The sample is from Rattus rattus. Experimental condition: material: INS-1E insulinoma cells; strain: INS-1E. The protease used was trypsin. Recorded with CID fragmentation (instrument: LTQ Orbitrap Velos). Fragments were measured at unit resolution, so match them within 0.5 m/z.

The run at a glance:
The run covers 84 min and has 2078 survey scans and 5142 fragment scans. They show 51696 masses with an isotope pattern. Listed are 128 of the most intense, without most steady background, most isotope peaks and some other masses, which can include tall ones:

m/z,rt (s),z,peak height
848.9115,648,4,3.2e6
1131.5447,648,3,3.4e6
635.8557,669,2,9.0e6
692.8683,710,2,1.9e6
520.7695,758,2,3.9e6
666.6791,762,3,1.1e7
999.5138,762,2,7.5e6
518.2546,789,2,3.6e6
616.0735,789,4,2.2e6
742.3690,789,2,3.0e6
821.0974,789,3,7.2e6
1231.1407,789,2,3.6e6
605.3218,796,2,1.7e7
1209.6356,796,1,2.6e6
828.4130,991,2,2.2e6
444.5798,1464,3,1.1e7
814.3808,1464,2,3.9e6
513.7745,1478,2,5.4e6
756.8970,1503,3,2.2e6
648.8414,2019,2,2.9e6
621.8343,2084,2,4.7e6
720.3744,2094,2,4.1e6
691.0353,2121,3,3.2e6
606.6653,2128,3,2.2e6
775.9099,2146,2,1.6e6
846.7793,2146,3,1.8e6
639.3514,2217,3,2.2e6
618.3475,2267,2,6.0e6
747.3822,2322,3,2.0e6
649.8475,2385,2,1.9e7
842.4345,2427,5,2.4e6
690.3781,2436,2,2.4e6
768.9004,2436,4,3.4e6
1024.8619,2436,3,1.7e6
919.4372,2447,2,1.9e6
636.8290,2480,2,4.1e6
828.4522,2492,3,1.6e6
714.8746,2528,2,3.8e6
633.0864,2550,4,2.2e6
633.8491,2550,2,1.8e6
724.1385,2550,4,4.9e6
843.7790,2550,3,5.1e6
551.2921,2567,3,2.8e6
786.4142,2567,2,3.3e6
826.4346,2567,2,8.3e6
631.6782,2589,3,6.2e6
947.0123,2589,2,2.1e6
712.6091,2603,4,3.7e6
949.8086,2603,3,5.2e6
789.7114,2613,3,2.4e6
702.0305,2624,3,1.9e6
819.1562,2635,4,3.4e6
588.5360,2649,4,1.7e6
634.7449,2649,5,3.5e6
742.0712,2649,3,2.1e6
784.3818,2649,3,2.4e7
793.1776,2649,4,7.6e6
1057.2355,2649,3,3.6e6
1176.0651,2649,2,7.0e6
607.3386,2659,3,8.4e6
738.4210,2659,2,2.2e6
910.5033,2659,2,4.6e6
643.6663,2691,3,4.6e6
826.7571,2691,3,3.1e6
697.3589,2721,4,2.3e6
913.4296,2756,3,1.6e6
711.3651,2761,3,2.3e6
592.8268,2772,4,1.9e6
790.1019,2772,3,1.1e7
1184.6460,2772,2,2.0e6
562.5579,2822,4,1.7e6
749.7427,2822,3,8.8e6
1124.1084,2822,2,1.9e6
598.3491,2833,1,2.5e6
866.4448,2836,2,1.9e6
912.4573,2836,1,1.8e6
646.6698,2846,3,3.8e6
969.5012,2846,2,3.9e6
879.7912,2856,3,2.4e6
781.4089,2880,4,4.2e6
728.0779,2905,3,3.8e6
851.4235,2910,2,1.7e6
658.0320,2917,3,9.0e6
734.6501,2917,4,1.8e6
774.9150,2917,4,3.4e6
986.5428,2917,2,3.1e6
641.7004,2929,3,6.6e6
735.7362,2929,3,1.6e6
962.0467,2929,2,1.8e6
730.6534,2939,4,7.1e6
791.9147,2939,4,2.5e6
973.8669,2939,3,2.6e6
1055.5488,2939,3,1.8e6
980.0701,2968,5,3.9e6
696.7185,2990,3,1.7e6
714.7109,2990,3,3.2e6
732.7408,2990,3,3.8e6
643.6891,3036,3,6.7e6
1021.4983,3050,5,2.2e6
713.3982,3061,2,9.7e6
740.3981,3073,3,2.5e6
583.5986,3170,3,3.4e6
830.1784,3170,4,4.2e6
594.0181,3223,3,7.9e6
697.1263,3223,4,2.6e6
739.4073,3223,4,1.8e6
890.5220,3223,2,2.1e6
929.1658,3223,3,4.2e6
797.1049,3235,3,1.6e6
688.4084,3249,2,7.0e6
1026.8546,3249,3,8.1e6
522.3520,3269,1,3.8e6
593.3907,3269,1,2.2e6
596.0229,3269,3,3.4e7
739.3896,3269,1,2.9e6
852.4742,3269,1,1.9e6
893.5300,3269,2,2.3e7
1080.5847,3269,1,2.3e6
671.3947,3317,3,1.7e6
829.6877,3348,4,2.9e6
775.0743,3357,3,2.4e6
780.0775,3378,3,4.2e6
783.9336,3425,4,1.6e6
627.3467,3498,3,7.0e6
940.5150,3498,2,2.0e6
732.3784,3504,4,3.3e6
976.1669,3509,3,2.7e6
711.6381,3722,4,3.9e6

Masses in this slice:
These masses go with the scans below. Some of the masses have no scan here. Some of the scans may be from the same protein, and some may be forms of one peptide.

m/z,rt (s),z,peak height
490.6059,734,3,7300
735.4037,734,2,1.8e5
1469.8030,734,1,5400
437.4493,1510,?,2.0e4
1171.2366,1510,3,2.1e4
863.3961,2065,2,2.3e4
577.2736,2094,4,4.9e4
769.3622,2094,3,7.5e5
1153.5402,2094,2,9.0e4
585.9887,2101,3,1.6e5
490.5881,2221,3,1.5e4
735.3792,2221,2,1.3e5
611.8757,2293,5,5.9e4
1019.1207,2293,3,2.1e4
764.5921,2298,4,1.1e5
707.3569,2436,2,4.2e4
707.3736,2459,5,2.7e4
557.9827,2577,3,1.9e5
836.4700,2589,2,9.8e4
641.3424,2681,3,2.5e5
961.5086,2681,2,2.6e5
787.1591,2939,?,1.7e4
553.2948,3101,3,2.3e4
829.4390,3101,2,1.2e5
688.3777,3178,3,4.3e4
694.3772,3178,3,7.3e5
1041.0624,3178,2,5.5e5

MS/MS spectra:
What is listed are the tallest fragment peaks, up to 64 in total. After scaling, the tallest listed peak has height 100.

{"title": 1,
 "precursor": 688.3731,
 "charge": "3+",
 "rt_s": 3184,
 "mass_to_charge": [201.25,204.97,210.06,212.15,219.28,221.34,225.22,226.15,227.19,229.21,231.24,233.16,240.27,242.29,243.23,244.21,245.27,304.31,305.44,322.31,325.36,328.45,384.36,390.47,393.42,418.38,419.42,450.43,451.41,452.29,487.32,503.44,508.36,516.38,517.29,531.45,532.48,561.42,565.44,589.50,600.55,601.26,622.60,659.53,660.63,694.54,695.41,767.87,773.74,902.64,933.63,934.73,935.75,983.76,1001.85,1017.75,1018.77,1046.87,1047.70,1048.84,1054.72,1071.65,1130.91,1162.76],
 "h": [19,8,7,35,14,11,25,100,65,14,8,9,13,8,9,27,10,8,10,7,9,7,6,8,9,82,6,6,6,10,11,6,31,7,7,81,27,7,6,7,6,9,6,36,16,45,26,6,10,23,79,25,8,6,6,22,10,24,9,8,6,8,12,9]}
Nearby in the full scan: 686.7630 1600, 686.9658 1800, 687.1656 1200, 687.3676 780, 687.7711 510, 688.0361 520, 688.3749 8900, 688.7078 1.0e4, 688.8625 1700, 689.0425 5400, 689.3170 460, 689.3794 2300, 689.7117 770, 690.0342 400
Possible peptides:
#1 [iTRAQ8plex]-LLQNEDLGT[Dehydrated]VYLNER (prob. 80%)
Source protein: Pre-rRNA-processing protein TSR1 homolog (Tsr1, D3ZEM8, Rattus norvegicus), if the peptide is right
Annotated peaks: {"304.31": "y(2)", "390.47": "a(1)", "418.38": "y(3)", "419.42": "y(3) M+1", "503.44": "a(2)", "531.45": "y(4)", "532.48": "y(4) M+1", "659.53": "b(3)", "660.63": "b(3) M+1", "694.54": "y(5)", "695.41": "y(5) M+1", "773.74": "b(4)", "902.64": "b(5)", "933.63": "y(8)", "934.73": "y(8) M+1", "1017.75": "b(6)", "1018.77": "b(6) M+1", "1130.91": "b(7)"}

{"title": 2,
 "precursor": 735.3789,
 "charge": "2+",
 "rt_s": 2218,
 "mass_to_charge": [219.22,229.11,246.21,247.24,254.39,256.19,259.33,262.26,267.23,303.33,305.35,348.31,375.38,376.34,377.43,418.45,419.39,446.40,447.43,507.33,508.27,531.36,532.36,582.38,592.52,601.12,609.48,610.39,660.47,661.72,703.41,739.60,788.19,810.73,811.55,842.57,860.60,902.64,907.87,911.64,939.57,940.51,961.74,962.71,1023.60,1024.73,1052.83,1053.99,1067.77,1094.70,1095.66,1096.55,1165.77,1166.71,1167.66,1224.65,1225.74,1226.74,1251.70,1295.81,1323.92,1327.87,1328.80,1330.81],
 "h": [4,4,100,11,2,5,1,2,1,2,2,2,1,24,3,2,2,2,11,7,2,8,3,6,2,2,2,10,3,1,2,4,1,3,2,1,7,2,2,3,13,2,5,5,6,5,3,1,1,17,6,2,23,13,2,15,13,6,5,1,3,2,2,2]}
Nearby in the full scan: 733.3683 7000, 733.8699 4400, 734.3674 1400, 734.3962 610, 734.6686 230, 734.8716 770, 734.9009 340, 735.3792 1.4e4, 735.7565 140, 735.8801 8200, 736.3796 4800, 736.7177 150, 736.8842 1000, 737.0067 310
Possible peptides:
#1 [iTRAQ8plex]-AAYEAELGDAR (prob. 99%)
Source protein: Prelamin-A/C (Lmna, P48679, Rattus norvegicus)
Annotated peaks: {"246.21": "y(2)", "376.34": "b(1)", "377.43": "b(1) M+1", "419.39": "a(2)", "447.43": "b(2)", "531.36": "y(5)", "532.36": "y(5) M+1", "582.38": "a(3)", "592.52": "b(3)-H2O", "610.39": "b(3)", "660.47": "y(6)", "739.60": "b(4)", "860.60": "y(8)", "911.64": "a(6)", "939.57": "b(6)", "940.51": "b(6) M+1", "1023.60": "y(9)", "1052.83": "b(7)", "1053.99": "b(7) M+1", "1094.70": "y(10)", "1095.66": "y(10) M+1", "1224.65": "b(9)", "1225.74": "b(9) M+1"}

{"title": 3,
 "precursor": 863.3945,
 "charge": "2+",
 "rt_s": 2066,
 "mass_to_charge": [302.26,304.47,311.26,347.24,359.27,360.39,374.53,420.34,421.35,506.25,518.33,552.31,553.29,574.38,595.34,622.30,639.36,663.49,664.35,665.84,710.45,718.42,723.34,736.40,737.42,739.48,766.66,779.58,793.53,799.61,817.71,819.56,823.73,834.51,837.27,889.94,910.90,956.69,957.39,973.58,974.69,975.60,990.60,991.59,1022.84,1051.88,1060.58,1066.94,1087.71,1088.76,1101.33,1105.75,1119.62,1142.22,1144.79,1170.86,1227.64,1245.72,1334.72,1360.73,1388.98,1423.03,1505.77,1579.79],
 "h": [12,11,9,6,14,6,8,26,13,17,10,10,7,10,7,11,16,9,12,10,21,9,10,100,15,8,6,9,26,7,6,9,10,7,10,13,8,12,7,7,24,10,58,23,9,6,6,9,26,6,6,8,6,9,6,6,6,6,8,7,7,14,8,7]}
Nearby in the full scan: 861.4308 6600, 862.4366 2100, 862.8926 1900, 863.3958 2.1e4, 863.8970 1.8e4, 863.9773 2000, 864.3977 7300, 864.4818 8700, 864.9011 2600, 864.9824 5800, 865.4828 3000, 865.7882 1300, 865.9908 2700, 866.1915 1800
Possible peptides: unidentified

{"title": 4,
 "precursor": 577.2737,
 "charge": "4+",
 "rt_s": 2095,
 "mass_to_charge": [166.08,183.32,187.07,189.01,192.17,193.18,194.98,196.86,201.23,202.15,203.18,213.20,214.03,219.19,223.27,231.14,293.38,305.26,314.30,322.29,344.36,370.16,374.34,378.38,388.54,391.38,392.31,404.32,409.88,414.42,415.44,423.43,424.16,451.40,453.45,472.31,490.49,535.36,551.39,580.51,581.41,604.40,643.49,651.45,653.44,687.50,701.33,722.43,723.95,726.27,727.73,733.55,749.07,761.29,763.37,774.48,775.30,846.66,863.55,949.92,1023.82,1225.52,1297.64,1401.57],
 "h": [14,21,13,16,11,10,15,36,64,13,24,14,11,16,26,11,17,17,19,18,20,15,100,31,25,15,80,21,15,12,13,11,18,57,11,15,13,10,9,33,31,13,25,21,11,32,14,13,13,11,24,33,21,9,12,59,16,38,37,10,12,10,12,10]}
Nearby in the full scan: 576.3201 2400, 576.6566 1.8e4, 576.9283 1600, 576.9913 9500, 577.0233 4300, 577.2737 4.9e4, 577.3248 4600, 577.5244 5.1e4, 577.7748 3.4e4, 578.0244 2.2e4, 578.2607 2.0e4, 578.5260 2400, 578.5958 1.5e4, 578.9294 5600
Possible peptides:
#1 [iTRAQ8plex]-SPDTSAYC[Carbamidomethyl]YETM[Oxidation]EK[iTRAQ8plex] (prob. 99%)
Source protein: Microtubule-associated protein 1B (Map1b, P15205, Rattus norvegicus)
Annotated peaks: {"196.86": "b(1)(2+)", "392.31": "b(1)", "451.40": "y(1)", "580.51": "y(2)", "604.40": "b(3)", "687.50": "b(4)-H2O", "722.43": "y(8)(2+)", "749.07": "y(9)-H2O(2+)", "774.48": "b(5)-H2O", "775.30": "b(5)-H2O M+1", "863.55": "b(6)"}

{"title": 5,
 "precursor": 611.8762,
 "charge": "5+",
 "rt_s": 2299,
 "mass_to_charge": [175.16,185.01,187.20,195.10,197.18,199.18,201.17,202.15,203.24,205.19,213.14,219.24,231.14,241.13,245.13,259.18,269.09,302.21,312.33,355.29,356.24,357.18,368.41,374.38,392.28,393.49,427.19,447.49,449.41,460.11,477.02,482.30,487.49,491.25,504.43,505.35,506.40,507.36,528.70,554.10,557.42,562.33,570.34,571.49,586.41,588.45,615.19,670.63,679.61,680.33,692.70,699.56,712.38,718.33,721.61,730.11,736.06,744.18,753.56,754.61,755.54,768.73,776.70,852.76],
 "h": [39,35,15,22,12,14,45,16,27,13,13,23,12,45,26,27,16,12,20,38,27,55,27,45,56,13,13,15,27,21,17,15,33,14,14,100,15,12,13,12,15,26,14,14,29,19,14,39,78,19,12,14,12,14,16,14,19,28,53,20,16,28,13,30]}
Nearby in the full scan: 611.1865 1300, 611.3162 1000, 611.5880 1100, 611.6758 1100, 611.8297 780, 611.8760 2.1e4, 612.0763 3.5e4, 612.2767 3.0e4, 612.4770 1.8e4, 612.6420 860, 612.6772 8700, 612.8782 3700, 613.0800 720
Possible peptides:
#1 [iTRAQ8plex]-SLTM[Oxidation]VEDNDDEEEDGDELLHHHR (prob. 99%)
Source protein: Prelamin-A/C (Lmna, P48679, Rattus norvegicus)
Annotated peaks: {"175.16": "y(1)", "312.33": "y(2)", "392.28": "b(1)", "449.41": "y(3)", "487.49": "b(2)-H2O", "505.35": "b(2)", "506.40": "b(2) M+1", "586.41": "y(4)", "588.45": "b(3)-H2O", "679.61": "y(11)(2+)", "699.56": "y(5)", "744.18": "y(12)(2+)", "753.56": "b(4)", "754.61": "b(4) M+1", "852.76": "b(5)"}

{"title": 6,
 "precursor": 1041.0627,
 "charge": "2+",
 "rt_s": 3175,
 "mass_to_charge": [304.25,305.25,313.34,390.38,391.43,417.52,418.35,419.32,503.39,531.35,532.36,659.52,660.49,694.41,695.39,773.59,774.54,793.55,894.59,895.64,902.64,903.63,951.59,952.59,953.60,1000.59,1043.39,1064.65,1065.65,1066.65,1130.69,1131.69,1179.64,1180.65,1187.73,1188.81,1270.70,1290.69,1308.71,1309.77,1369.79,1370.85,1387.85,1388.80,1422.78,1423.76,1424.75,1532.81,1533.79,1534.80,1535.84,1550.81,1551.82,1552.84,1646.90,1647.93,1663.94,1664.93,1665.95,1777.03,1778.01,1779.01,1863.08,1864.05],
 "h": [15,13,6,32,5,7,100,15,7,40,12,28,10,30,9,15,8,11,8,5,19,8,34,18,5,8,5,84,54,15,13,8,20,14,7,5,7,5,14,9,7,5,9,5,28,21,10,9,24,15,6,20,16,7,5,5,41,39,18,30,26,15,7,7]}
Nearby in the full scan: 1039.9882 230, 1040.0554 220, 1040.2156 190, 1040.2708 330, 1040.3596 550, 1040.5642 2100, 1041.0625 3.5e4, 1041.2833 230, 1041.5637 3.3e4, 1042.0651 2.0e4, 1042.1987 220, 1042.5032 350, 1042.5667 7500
Possible peptides:
#1 [iTRAQ8plex]-LLQNEDLGTVYLNER (prob. 99%)
Source protein: Pre-rRNA-processing protein TSR1 homolog (Tsr1, D3ZEM8, Rattus norvegicus)
Annotated peaks: {"304.25": "y(2)", "390.38": "a(1)", "418.35": "b(1) or y(3)", "503.39": "a(2)", "531.35": "y(4)", "532.36": "y(4) M+1", "659.52": "b(3)", "660.49": "b(3) M+1", "694.41": "y(5)", "695.39": "y(5) M+1", "773.59": "b(4)", "774.54": "b(4) M+1", "793.55": "y(6)", "894.59": "y(7)", "895.64": "y(7) M+1", "902.64": "b(5)", "903.63": "b(5) M+1", "951.59": "y(8)", "952.59": "y(8) M+1", "1000.59": "b(6)-NH3", "1064.65": "y(9)", "1065.65": "y(9) M+1", "1130.69": "b(7)", "1131.69": "b(7) M+1", "1179.64": "y(10)", "1180.65": "y(10) M+1", "1187.73": "b(8)", "1188.81": "b(8) M+1", "1270.70": "b(9)-H2O", "1290.69": "y(11)-H2O", "1308.71": "y(11)", "1309.77": "y(11) M+1", "1369.79": "b(10)-H2O", "1387.85": "b(10)", "1388.80": "b(10) M+1", "1422.78": "y(12)", "1423.76": "y(12) M+1", "1532.81": "y(13)-H2O or b(11)-H2O", "1533.79": "y(13)-NH3 or b(11)-NH3", "1550.81": "y(13)", "1551.82": "y(13) M+1", "1663.94": "y(14)", "1664.93": "y(14) M+1"}

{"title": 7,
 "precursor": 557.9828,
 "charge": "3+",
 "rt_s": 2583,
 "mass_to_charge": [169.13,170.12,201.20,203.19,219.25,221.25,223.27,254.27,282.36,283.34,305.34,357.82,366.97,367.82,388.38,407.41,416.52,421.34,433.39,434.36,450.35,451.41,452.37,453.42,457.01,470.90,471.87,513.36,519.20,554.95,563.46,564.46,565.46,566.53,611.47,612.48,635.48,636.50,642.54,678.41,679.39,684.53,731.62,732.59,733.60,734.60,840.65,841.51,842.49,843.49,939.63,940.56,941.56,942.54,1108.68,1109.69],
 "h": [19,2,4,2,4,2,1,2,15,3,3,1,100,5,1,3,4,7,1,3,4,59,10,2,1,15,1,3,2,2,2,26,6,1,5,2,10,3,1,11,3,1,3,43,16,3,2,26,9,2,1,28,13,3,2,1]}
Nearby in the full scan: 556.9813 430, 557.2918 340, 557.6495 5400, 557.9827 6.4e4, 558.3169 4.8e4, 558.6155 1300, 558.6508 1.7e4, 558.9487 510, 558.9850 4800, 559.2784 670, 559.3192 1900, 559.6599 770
Possible peptides:
#1 [iTRAQ8plex]-EEDYVPALK[iTRAQ8plex] (prob. 99%)
Source protein: SKI3 subunit of superkiller complex (Skic3, D3ZL50, Rattus norvegicus)
Annotated peaks: {"282.36": "b(2)(2+)", "366.97": "y(4)(2+)", "407.41": "y(5)-H2O(2+)", "416.52": "y(5)(2+)", "421.34": "b(4)(2+)", "434.36": "b(1)", "451.41": "y(1)", "452.37": "y(1) M+1", "470.90": "b(5)(2+)", "563.46": "b(2)", "564.46": "y(2)", "565.46": "y(2) M+1", "635.48": "y(3)", "636.50": "y(3) M+1", "678.41": "b(3)", "679.39": "b(3) M+1", "732.59": "y(4)", "733.60": "y(4) M+1", "841.51": "b(4)", "842.49": "b(4) M+1", "940.56": "b(5)", "941.56": "b(5) M+1"}

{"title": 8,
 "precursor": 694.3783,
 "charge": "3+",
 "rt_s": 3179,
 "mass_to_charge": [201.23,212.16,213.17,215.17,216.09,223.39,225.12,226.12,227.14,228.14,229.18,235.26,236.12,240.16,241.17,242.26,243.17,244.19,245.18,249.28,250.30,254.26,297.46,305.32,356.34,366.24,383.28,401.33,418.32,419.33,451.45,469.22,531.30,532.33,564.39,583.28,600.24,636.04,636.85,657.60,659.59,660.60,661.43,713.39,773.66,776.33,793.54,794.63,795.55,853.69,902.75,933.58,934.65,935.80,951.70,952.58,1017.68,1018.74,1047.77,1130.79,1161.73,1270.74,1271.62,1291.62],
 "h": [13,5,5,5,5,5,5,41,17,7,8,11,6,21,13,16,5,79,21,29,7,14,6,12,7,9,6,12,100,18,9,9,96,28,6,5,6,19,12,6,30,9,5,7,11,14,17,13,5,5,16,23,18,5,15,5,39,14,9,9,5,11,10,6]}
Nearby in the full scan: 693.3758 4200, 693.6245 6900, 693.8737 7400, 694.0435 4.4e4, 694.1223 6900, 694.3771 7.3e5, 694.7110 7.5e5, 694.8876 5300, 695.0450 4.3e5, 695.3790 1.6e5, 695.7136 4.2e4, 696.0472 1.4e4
The same neutral mass as scan 6, in a different charge state and at about the same time. The peaks in common include that scan's b(3), b(4), b(5), b(7), y(4), y(6) and y(8).
Possible peptides:
#1 [iTRAQ8plex]-LLQNEDLGTVYLNER (prob. 99%)
Source protein: Pre-rRNA-processing protein TSR1 homolog (Tsr1, D3ZEM8, Rattus norvegicus)
Annotated peaks: {"401.33": "y(3)-NH3", "418.32": "y(3)", "419.33": "y(3) M+1", "531.30": "y(4)", "532.33": "y(4) M+1", "636.04": "b(9)-H2O(2+)", "659.59": "b(3)", "660.60": "b(3) M+1", "773.66": "b(4)", "776.33": "b(11)(2+) or y(13)(2+)", "793.54": "y(6)", "902.75": "b(5)", "933.58": "y(8)-H2O", "934.65": "y(8)-H2O M+1", "951.70": "y(8)", "952.58": "y(8) M+1", "1017.68": "b(6)", "1018.74": "b(6) M+1", "1130.79": "b(7)", "1161.73": "y(10)-H2O", "1270.74": "b(9)-H2O", "1271.62": "b(9)-H2O M+1", "1291.62": "y(11)-NH3"}

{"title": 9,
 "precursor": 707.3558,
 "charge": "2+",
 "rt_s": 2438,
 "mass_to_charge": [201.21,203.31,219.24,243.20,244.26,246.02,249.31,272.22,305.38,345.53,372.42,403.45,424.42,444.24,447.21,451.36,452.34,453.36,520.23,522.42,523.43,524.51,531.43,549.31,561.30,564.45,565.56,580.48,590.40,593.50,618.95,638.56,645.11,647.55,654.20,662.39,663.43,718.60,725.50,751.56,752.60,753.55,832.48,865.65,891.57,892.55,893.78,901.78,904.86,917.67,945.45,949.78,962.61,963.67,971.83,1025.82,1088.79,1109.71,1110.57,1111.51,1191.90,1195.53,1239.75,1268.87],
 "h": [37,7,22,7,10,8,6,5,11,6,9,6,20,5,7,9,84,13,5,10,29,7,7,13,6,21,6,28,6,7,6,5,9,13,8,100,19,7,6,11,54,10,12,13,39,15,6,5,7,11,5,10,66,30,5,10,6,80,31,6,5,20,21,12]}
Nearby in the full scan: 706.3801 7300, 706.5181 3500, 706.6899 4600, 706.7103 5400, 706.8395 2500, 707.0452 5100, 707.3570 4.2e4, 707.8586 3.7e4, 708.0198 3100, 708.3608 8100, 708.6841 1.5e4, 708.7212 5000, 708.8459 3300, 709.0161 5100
Possible peptides:
#1 [iTRAQ8plex]-FAGGDIC[Carbamidomethyl]VDR (prob. 99%)
Source protein: Gamma-tubulin complex component (Tubgcp5, A6KD27, Rattus norvegicus)
Annotated peaks: {"272.22": "y(2)-H2O", "372.42": "y(3)-NH3", "424.42": "a(1)", "452.34": "b(1)", "453.36": "b(1) M+1", "523.43": "b(2)", "524.51": "b(2) M+1", "531.43": "y(4)-H2O", "549.31": "y(4)", "580.48": "b(3)", "662.39": "y(5)", "663.43": "y(5) M+1", "752.60": "b(5)", "753.55": "b(5) M+1", "865.65": "b(6)", "891.57": "y(8)", "892.55": "y(8) M+1", "945.45": "y(9)-NH3", "962.61": "y(9)", "963.67": "y(9) M+1", "1239.75": "b(9)"}

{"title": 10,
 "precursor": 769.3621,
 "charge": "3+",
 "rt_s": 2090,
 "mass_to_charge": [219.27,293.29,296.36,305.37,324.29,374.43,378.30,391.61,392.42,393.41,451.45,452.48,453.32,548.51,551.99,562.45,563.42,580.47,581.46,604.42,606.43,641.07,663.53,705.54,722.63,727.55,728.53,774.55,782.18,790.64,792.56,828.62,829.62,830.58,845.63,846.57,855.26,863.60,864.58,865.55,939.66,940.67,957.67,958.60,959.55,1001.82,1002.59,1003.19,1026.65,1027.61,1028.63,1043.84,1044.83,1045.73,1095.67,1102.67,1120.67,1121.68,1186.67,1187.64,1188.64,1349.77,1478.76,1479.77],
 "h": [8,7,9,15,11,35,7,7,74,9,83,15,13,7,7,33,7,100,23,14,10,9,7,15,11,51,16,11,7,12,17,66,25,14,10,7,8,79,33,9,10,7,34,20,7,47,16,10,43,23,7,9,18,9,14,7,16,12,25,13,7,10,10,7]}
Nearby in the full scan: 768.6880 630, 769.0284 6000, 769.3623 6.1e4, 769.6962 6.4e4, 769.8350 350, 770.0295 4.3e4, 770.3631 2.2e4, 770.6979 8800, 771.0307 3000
Same neutral mass as scan 4, at another charge and at about the same time. Recurring here: scan 4's b(1), b(3), b(6), y(1), y(2) and y(8)(2+).
Possible peptides:
#1 [iTRAQ8plex]-SPDTSAYC[Carbamidomethyl]YETM[Oxidation]EK[iTRAQ8plex] (prob. 99%)
Source protein: Microtubule-associated protein 1B (Map1b, P15205, Rattus norvegicus)
Annotated peaks: {"392.42": "b(1)", "393.41": "b(1) M+1", "451.45": "y(1)", "452.48": "y(1) M+1", "562.45": "y(2)-H2O", "563.42": "y(2)-H2O M+1", "580.47": "y(2)", "581.46": "y(2) M+1", "604.42": "b(3)", "641.07": "y(7)(2+)", "705.54": "b(4)", "722.63": "y(8)(2+)", "727.55": "y(3)", "728.53": "y(3) M+1", "774.55": "b(5)-H2O", "790.64": "b(11)(2+)", "792.56": "b(5)", "828.62": "y(4)", "829.62": "y(4) M+1", "845.63": "b(6)-H2O", "855.26": "b(12)-H2O(2+)", "863.60": "b(6)", "864.58": "b(6) M+1", "939.66": "y(5)-H2O", "957.67": "y(5)", "958.60": "y(5) M+1", "1026.65": "b(7)", "1027.61": "b(7) M+1", "1102.67": "y(6)-H2O", "1120.67": "y(6)", "1121.68": "y(6) M+1", "1186.67": "b(8)", "1187.64": "b(8) M+1", "1349.77": "b(9)", "1478.76": "b(10)", "1479.77": "b(10) M+1"}

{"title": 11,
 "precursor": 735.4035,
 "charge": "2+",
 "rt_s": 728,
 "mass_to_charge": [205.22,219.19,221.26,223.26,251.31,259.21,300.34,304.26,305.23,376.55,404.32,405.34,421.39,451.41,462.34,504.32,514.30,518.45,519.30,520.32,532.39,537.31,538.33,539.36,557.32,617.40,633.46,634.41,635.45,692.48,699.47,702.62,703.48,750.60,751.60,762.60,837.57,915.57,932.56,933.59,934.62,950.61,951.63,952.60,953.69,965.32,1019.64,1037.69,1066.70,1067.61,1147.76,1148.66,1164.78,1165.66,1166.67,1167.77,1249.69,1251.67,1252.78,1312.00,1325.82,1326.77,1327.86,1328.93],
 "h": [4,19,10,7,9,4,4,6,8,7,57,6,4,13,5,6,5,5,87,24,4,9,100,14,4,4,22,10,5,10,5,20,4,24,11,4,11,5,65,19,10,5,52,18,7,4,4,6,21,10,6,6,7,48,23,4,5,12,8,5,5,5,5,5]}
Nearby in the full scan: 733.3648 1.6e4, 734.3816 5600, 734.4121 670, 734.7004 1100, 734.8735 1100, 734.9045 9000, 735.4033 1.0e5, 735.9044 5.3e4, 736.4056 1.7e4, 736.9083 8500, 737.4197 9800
Possible peptides:
#1 [iTRAQ8plex]-VDNSPDSK[iTRAQ8plex] (prob. 99%)
Source protein: Intraflagellar transport protein 140 homolog (Ift140, F1LY69, Rattus norvegicus)
Annotated peaks: {"404.32": "b(1)", "405.34": "b(1) M+1", "451.41": "y(1)", "519.30": "b(2)", "520.32": "b(2) M+1", "538.33": "y(2)", "539.36": "y(2) M+1", "633.46": "b(3)", "634.41": "b(3) M+1", "692.48": "a(4)", "750.60": "y(4)", "751.60": "y(4) M+1", "837.57": "y(5)", "915.57": "b(6)-NH3", "932.56": "b(6)", "951.63": "y(6)", "952.60": "y(6) M+1", "1019.64": "b(7)", "1066.70": "y(7)", "1067.61": "y(7) M+1"}

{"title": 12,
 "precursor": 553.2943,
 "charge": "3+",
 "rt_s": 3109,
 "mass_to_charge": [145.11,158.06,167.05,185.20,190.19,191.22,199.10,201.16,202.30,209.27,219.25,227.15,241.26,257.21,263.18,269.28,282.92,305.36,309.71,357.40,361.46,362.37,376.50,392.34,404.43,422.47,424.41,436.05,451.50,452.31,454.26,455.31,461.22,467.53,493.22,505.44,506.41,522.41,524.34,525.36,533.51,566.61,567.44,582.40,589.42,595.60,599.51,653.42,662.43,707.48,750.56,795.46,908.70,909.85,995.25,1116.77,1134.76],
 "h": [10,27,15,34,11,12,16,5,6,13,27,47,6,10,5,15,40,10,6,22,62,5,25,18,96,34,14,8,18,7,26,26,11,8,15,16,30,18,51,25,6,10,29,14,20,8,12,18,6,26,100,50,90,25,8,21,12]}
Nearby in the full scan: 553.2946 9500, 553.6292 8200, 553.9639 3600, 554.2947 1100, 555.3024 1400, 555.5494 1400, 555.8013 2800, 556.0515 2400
Possible peptides:
#1 [iTRAQ8plex]-VEFDLPEYSVR (prob. 99%)
Source protein: Sorting nexin-30 (Snx30, A0A0G2JUF2, Rattus norvegicus)
Annotated peaks: {"257.21": "y(2)-NH3", "361.46": "y(3)", "362.37": "y(3) M+1", "404.43": "b(1)", "505.44": "a(2)", "506.41": "y(4)-H2O", "524.34": "y(4)", "533.51": "b(2)", "653.42": "y(5)", "662.43": "b(3)-H2O", "750.56": "y(6)", "795.46": "b(4)", "908.70": "b(5)", "909.85": "b(5) M+1", "1116.77": "b(7)-H2O", "1134.76": "b(7)"}

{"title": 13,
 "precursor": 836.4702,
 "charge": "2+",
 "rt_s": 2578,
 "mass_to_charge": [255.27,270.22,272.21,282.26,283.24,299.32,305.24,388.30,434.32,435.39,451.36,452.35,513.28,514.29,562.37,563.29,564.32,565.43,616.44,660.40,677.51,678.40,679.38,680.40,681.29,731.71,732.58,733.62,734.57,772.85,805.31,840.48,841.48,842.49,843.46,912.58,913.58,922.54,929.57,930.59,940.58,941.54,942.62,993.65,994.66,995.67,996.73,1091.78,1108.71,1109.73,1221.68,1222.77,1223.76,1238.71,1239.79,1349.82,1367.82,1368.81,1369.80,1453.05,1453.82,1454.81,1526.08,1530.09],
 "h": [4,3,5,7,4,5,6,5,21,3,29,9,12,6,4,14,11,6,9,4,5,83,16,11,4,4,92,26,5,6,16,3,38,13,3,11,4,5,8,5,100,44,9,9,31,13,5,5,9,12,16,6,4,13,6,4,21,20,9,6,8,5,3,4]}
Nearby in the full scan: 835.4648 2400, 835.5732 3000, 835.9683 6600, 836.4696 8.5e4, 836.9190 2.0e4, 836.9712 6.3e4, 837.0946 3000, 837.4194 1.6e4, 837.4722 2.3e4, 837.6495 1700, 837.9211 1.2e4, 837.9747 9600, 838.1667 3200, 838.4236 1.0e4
Same neutral mass as scan 7, in a different charge state and at about the same time. Shared peaks include scan 7's b(1), b(2), b(3), b(4), b(5), y(1) and y(4).
Possible peptides:
#1 [iTRAQ8plex]-EEDYVPALK[iTRAQ8plex] (prob. 99%)
Source protein: SKI3 subunit of superkiller complex (Skic3, D3ZL50, Rattus norvegicus)
Annotated peaks: {"434.32": "b(1)", "435.39": "b(1) M+1", "451.36": "y(1)", "452.35": "y(1) M+1", "563.29": "b(2)", "660.40": "b(3)-H2O", "678.40": "b(3)", "679.38": "b(3) M+1", "732.58": "y(4)", "733.62": "y(4) M+1", "841.48": "b(4)", "842.49": "b(4) M+1", "922.54": "b(5)-H2O", "940.58": "b(5)", "941.54": "b(5) M+1", "994.66": "y(6)", "995.67": "y(6) M+1", "1091.78": "y(7)-H2O", "1108.71": "b(7)", "1109.73": "y(7)", "1221.68": "b(8)", "1222.77": "b(8) M+1", "1238.71": "y(8)", "1239.79": "y(8) M+1"}

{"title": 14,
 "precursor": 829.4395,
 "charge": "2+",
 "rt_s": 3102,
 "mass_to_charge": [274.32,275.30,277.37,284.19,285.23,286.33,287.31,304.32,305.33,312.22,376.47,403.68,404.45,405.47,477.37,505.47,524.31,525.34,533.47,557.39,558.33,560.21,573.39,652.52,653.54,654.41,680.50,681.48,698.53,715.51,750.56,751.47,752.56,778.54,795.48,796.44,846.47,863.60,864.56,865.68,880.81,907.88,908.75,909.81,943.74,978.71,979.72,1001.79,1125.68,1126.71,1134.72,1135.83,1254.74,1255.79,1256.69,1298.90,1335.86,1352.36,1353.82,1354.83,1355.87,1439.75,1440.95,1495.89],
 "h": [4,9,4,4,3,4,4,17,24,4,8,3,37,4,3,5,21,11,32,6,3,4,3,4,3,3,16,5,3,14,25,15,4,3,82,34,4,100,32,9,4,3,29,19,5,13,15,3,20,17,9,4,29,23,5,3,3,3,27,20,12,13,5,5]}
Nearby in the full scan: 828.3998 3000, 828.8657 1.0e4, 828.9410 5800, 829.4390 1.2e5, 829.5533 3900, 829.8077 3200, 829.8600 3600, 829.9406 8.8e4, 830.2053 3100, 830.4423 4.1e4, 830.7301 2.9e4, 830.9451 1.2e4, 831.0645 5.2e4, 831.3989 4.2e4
Same neutral mass as scan 12, in a different charge state and at about the same time. Shared peaks include scan 12's b(1), b(2), b(4), b(5), b(7), y(4) and y(6).
Possible peptides:
#1 [iTRAQ8plex]-VEFDLPEYSVR (prob. 99%)
Source protein: Sorting nexin-30 (Snx30, A0A0G2JUF2, Rattus norvegicus)
Annotated peaks: {"274.32": "y(2)", "376.47": "a(1)", "404.45": "b(1)", "405.47": "b(1) M+1", "505.47": "a(2)", "524.31": "y(4)", "533.47": "b(2)", "652.52": "a(3)", "680.50": "b(3)", "681.48": "b(3) M+1", "750.56": "y(6)", "751.47": "y(6) M+1", "778.54": "b(4)-NH3", "795.48": "b(4)", "796.44": "b(4) M+1", "846.47": "y(7)-NH3", "863.60": "y(7)", "864.56": "y(7) M+1", "908.75": "b(5)", "909.81": "b(5) M+1", "978.71": "y(8)", "1125.68": "y(9)", "1126.71": "y(9) M+1", "1134.72": "b(7)", "1135.83": "b(7) M+1", "1254.74": "y(10)", "1255.79": "y(10) M+1"}

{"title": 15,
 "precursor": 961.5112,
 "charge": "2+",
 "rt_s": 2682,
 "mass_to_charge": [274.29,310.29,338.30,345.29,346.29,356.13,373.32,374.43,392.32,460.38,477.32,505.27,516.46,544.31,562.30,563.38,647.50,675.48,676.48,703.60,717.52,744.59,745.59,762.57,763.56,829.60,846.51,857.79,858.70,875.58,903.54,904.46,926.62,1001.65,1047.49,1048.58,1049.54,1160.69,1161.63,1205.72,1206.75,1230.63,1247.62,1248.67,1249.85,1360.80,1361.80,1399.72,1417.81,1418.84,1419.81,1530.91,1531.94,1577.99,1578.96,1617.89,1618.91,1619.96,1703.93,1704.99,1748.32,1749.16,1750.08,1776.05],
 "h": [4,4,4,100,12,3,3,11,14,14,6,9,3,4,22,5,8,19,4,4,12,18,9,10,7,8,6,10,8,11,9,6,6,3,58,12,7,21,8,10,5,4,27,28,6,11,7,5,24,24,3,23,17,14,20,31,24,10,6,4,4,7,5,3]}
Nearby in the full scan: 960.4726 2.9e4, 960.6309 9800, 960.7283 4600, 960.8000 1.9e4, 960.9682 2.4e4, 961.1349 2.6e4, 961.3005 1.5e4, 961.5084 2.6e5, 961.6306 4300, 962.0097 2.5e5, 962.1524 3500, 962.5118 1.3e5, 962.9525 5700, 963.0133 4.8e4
Possible peptides:
#1 [iTRAQ8plex]-SLGLSLSGGEQEDAVR (prob. 99%)
Source protein: N-acetyl-D-glucosamine kinase (Nagk, P81799, Rattus norvegicus)
Annotated peaks: {"274.29": "y(2)", "345.29": "y(3)", "392.32": "b(1)", "460.38": "y(4)", "477.32": "a(2)", "505.27": "b(2)", "544.31": "b(3)-H2O", "562.30": "b(3)", "563.38": "b(3) M+1", "647.50": "a(4)", "675.48": "b(4)", "676.48": "b(4) M+1", "717.52": "y(6)", "744.59": "b(5)-H2O", "745.59": "b(5)-H2O M+1", "762.57": "b(5)", "829.60": "y(7)-NH3", "846.51": "y(7)", "857.79": "b(6)-H2O", "875.58": "b(6)", "903.54": "y(8)", "904.46": "y(8) M+1", "1001.65": "b(8)-H2O", "1047.49": "y(10)", "1048.58": "y(10) M+1", "1160.69": "y(11)", "1161.63": "y(11) M+1", "1205.72": "b(10)", "1206.75": "b(10) M+1", "1230.63": "y(12)-NH3", "1247.62": "y(12)", "1360.80": "y(13)", "1361.80": "y(13) M+1", "1399.72": "y(14)-H2O", "1417.81": "y(14)", "1418.84": "y(14) M+1", "1530.91": "y(15)", "1531.94": "y(15) M+1", "1577.99": "b(13)"}

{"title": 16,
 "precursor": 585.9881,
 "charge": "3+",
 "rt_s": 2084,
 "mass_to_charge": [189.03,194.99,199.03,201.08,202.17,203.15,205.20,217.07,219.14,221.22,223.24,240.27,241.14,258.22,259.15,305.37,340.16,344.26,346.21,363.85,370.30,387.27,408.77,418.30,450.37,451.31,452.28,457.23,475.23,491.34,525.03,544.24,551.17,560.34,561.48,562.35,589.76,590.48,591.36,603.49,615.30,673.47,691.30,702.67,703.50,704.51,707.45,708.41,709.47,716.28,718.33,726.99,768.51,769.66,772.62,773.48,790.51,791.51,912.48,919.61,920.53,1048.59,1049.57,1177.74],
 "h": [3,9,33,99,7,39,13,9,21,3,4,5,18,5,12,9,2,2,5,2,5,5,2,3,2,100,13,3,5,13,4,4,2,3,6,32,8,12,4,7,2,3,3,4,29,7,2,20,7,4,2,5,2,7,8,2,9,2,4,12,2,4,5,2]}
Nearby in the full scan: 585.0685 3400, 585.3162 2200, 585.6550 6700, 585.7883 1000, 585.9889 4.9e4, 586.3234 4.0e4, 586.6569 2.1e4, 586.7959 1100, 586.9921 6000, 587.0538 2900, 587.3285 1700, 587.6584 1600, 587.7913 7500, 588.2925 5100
Possible peptides:
#1 [iTRAQ8plex]-GEVLSEEEQK[iTRAQ8plex] (prob. 99%)
Source protein: Choline/ethanolamine kinase (Chkb, O54783, Rattus norvegicus)
Annotated peaks: {"451.31": "y(1)", "452.28": "y(1) M+1", "491.34": "b(2)", "525.03": "b(7)(2+)", "561.48": "y(2)-H2O", "562.35": "a(3)", "589.76": "b(8)(2+)", "590.48": "b(3)", "591.36": "b(3) M+1", "703.50": "b(4)", "704.51": "b(4) M+1", "708.41": "y(3)", "709.47": "y(3) M+1", "790.51": "b(5)", "791.51": "b(5) M+1", "919.61": "b(6)", "920.53": "b(6) M+1", "1048.59": "b(7)", "1177.74": "b(8)"}

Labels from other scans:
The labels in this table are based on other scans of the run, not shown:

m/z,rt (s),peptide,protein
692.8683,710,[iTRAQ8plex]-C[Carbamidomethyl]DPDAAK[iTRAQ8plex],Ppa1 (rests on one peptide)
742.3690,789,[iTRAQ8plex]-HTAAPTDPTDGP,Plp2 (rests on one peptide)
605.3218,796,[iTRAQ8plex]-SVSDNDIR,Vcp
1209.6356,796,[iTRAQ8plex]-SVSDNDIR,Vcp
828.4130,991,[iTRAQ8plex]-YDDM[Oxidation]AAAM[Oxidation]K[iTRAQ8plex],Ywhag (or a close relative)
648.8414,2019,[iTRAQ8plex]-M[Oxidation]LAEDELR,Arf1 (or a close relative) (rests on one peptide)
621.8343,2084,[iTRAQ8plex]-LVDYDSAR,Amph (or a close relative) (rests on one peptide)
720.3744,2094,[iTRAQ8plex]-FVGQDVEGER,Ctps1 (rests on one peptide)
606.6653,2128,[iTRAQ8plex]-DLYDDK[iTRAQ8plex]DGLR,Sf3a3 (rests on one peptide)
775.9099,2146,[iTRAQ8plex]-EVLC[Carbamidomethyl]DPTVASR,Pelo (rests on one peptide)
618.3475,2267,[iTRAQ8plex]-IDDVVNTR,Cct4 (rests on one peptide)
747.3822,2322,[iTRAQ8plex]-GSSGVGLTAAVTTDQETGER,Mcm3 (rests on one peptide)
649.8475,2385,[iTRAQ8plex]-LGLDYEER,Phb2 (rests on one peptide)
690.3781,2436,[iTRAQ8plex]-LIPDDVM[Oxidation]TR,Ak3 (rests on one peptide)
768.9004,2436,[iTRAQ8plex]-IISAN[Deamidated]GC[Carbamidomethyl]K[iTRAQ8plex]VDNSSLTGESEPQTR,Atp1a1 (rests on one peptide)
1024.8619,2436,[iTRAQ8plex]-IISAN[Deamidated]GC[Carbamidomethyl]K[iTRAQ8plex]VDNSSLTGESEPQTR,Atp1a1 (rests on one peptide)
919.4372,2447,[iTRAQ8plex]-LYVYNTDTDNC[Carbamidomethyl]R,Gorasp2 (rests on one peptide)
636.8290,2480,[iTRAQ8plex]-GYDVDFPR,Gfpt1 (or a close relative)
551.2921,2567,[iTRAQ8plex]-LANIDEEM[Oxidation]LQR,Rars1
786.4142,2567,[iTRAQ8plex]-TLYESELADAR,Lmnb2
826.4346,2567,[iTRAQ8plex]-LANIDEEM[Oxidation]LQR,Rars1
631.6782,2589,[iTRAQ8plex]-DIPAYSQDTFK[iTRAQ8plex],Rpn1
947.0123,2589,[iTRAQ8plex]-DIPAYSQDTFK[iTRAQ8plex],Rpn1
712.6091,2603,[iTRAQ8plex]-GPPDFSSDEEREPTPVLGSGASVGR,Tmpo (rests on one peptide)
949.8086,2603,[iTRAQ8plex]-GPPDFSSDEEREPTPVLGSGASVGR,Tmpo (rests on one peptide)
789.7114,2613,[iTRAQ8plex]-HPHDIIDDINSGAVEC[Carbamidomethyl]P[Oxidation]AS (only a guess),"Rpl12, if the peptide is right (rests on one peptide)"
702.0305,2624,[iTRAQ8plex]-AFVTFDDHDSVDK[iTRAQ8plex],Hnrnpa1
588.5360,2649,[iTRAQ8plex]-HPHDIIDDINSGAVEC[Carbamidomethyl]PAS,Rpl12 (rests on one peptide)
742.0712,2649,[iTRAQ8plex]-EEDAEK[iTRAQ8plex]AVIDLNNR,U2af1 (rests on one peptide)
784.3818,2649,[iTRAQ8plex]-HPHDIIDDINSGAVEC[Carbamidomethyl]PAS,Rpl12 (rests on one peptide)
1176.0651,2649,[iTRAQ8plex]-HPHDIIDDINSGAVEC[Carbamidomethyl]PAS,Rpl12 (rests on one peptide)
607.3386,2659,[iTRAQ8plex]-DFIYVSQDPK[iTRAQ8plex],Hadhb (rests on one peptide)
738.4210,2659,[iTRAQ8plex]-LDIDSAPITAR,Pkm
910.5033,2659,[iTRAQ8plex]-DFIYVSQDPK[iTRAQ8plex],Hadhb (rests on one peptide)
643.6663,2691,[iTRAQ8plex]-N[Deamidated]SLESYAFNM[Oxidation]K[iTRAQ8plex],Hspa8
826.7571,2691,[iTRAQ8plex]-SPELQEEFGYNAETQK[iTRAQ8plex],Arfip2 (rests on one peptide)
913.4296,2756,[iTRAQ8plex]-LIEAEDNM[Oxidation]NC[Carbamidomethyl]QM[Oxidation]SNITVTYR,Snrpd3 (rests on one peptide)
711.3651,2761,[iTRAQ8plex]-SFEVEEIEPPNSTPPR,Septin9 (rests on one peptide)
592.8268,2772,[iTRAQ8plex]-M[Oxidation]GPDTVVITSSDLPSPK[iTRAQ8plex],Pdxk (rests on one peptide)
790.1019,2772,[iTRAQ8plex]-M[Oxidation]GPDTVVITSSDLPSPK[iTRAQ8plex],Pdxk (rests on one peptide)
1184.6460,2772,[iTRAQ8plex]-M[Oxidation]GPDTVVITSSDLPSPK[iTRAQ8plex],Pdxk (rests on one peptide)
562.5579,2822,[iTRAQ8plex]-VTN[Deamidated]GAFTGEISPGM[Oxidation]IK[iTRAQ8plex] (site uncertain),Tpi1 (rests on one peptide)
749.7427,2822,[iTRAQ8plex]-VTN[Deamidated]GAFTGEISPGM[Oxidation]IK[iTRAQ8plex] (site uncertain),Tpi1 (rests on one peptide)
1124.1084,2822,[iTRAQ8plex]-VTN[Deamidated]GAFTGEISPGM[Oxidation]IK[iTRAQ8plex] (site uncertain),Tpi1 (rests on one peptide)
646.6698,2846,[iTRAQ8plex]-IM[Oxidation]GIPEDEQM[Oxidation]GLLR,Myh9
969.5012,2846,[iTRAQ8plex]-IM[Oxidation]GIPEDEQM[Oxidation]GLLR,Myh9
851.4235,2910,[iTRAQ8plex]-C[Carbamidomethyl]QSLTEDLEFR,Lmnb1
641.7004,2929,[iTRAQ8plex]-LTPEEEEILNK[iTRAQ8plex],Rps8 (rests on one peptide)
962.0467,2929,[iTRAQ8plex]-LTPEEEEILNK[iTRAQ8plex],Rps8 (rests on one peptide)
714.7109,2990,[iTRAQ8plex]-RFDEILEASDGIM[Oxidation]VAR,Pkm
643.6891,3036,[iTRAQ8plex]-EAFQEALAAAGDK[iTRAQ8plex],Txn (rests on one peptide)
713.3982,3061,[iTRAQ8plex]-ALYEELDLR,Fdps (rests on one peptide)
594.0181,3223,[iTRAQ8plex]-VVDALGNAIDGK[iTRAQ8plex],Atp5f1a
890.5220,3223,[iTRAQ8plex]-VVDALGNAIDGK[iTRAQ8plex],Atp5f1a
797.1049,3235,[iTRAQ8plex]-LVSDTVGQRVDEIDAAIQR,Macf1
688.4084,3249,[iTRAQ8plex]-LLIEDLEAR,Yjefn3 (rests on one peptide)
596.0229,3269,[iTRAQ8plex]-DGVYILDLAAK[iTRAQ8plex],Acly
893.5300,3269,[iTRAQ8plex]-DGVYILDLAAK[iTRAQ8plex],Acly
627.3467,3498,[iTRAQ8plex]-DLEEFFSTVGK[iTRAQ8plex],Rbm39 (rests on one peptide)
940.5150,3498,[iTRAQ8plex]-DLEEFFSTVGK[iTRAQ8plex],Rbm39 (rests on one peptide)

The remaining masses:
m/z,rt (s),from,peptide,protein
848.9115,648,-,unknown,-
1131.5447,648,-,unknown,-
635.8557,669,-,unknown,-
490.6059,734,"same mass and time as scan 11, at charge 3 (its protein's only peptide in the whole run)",[iTRAQ8plex]-VDNSPDSK[iTRAQ8plex],Ift140 (rests on one peptide)
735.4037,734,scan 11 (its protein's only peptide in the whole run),[iTRAQ8plex]-VDNSPDSK[iTRAQ8plex],Ift140 (rests on one peptide)
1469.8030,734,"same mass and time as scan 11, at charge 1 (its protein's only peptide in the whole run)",[iTRAQ8plex]-VDNSPDSK[iTRAQ8plex],Ift140 (rests on one peptide)
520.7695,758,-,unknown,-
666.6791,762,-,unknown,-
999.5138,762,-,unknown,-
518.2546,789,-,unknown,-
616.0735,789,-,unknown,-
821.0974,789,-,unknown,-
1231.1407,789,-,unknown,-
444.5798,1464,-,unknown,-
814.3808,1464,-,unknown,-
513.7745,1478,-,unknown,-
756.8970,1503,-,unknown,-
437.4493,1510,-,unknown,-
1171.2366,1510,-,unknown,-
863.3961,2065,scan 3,unknown,-
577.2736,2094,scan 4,[iTRAQ8plex]-SPDTSAYC[Carbamidomethyl]YETM[Oxidation]EK[iTRAQ8plex],Map1b
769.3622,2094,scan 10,[iTRAQ8plex]-SPDTSAYC[Carbamidomethyl]YETM[Oxidation]EK[iTRAQ8plex],Map1b
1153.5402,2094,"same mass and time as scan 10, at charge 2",[iTRAQ8plex]-SPDTSAYC[Carbamidomethyl]YETM[Oxidation]EK[iTRAQ8plex],Map1b
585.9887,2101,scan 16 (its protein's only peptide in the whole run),[iTRAQ8plex]-GEVLSEEEQK[iTRAQ8plex],Chkb (rests on one peptide)
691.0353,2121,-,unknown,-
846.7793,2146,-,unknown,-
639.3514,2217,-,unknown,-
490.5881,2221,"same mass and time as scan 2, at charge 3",[iTRAQ8plex]-AAYEAELGDAR,Lmna
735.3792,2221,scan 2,[iTRAQ8plex]-AAYEAELGDAR,Lmna
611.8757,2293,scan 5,[iTRAQ8plex]-SLTM[Oxidation]VEDNDDEEEDGDELLHHHR,Lmna
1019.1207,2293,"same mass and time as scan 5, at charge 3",[iTRAQ8plex]-SLTM[Oxidation]VEDNDDEEEDGDELLHHHR,Lmna
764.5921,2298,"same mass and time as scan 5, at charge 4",[iTRAQ8plex]-SLTM[Oxidation]VEDNDDEEEDGDELLHHHR,Lmna
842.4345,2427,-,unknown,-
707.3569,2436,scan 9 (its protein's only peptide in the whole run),[iTRAQ8plex]-FAGGDIC[Carbamidomethyl]VDR,Tubgcp5 (rests on one peptide)
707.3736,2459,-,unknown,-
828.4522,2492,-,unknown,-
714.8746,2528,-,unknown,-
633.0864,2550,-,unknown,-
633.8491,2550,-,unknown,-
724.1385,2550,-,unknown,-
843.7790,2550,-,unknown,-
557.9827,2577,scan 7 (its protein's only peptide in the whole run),[iTRAQ8plex]-EEDYVPALK[iTRAQ8plex],Skic3 (rests on one peptide)
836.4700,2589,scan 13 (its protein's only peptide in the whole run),[iTRAQ8plex]-EEDYVPALK[iTRAQ8plex],Skic3 (rests on one peptide)
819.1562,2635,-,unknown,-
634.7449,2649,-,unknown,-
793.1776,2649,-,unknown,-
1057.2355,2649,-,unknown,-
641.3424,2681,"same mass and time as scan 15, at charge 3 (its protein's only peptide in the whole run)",[iTRAQ8plex]-SLGLSLSGGEQEDAVR,Nagk (rests on one peptide)
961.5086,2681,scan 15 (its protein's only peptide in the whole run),[iTRAQ8plex]-SLGLSLSGGEQEDAVR,Nagk (rests on one peptide)
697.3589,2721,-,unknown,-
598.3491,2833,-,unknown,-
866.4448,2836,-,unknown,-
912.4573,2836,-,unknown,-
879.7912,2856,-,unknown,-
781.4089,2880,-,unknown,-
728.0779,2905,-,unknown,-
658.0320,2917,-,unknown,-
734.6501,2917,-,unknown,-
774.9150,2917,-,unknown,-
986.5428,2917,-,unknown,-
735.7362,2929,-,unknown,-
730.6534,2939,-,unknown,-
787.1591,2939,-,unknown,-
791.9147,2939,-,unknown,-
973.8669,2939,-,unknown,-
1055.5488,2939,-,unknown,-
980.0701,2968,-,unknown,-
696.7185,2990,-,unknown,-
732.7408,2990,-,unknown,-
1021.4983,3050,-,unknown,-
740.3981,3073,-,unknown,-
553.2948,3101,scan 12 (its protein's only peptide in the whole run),[iTRAQ8plex]-VEFDLPEYSVR,Snx30 (rests on one peptide)
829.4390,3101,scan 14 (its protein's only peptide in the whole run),[iTRAQ8plex]-VEFDLPEYSVR,Snx30 (rests on one peptide)
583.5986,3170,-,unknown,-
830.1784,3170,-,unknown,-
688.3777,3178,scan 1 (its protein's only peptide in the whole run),[iTRAQ8plex]-LLQNEDLGT[Dehydrated]VYLNER (uncertain),"Tsr1, if the peptide is right (rests on one peptide)"
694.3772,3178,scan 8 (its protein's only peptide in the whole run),[iTRAQ8plex]-LLQNEDLGTVYLNER,Tsr1 (rests on one peptide)
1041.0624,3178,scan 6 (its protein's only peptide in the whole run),[iTRAQ8plex]-LLQNEDLGTVYLNER,Tsr1 (rests on one peptide)
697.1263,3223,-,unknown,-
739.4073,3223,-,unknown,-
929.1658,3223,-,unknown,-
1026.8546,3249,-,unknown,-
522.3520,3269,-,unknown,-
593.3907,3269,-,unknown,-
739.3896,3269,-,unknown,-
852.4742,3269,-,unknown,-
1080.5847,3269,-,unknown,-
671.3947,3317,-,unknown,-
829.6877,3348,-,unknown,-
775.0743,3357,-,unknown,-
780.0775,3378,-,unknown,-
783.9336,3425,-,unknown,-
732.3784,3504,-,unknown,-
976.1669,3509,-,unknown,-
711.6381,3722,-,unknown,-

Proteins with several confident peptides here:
- Scans 2 and 5: 2 peptides of Prelamin-A/C (Lmna, P48679, Rattus norvegicus). These scans cover residues 79-89 and 546-568 of its 665 residues.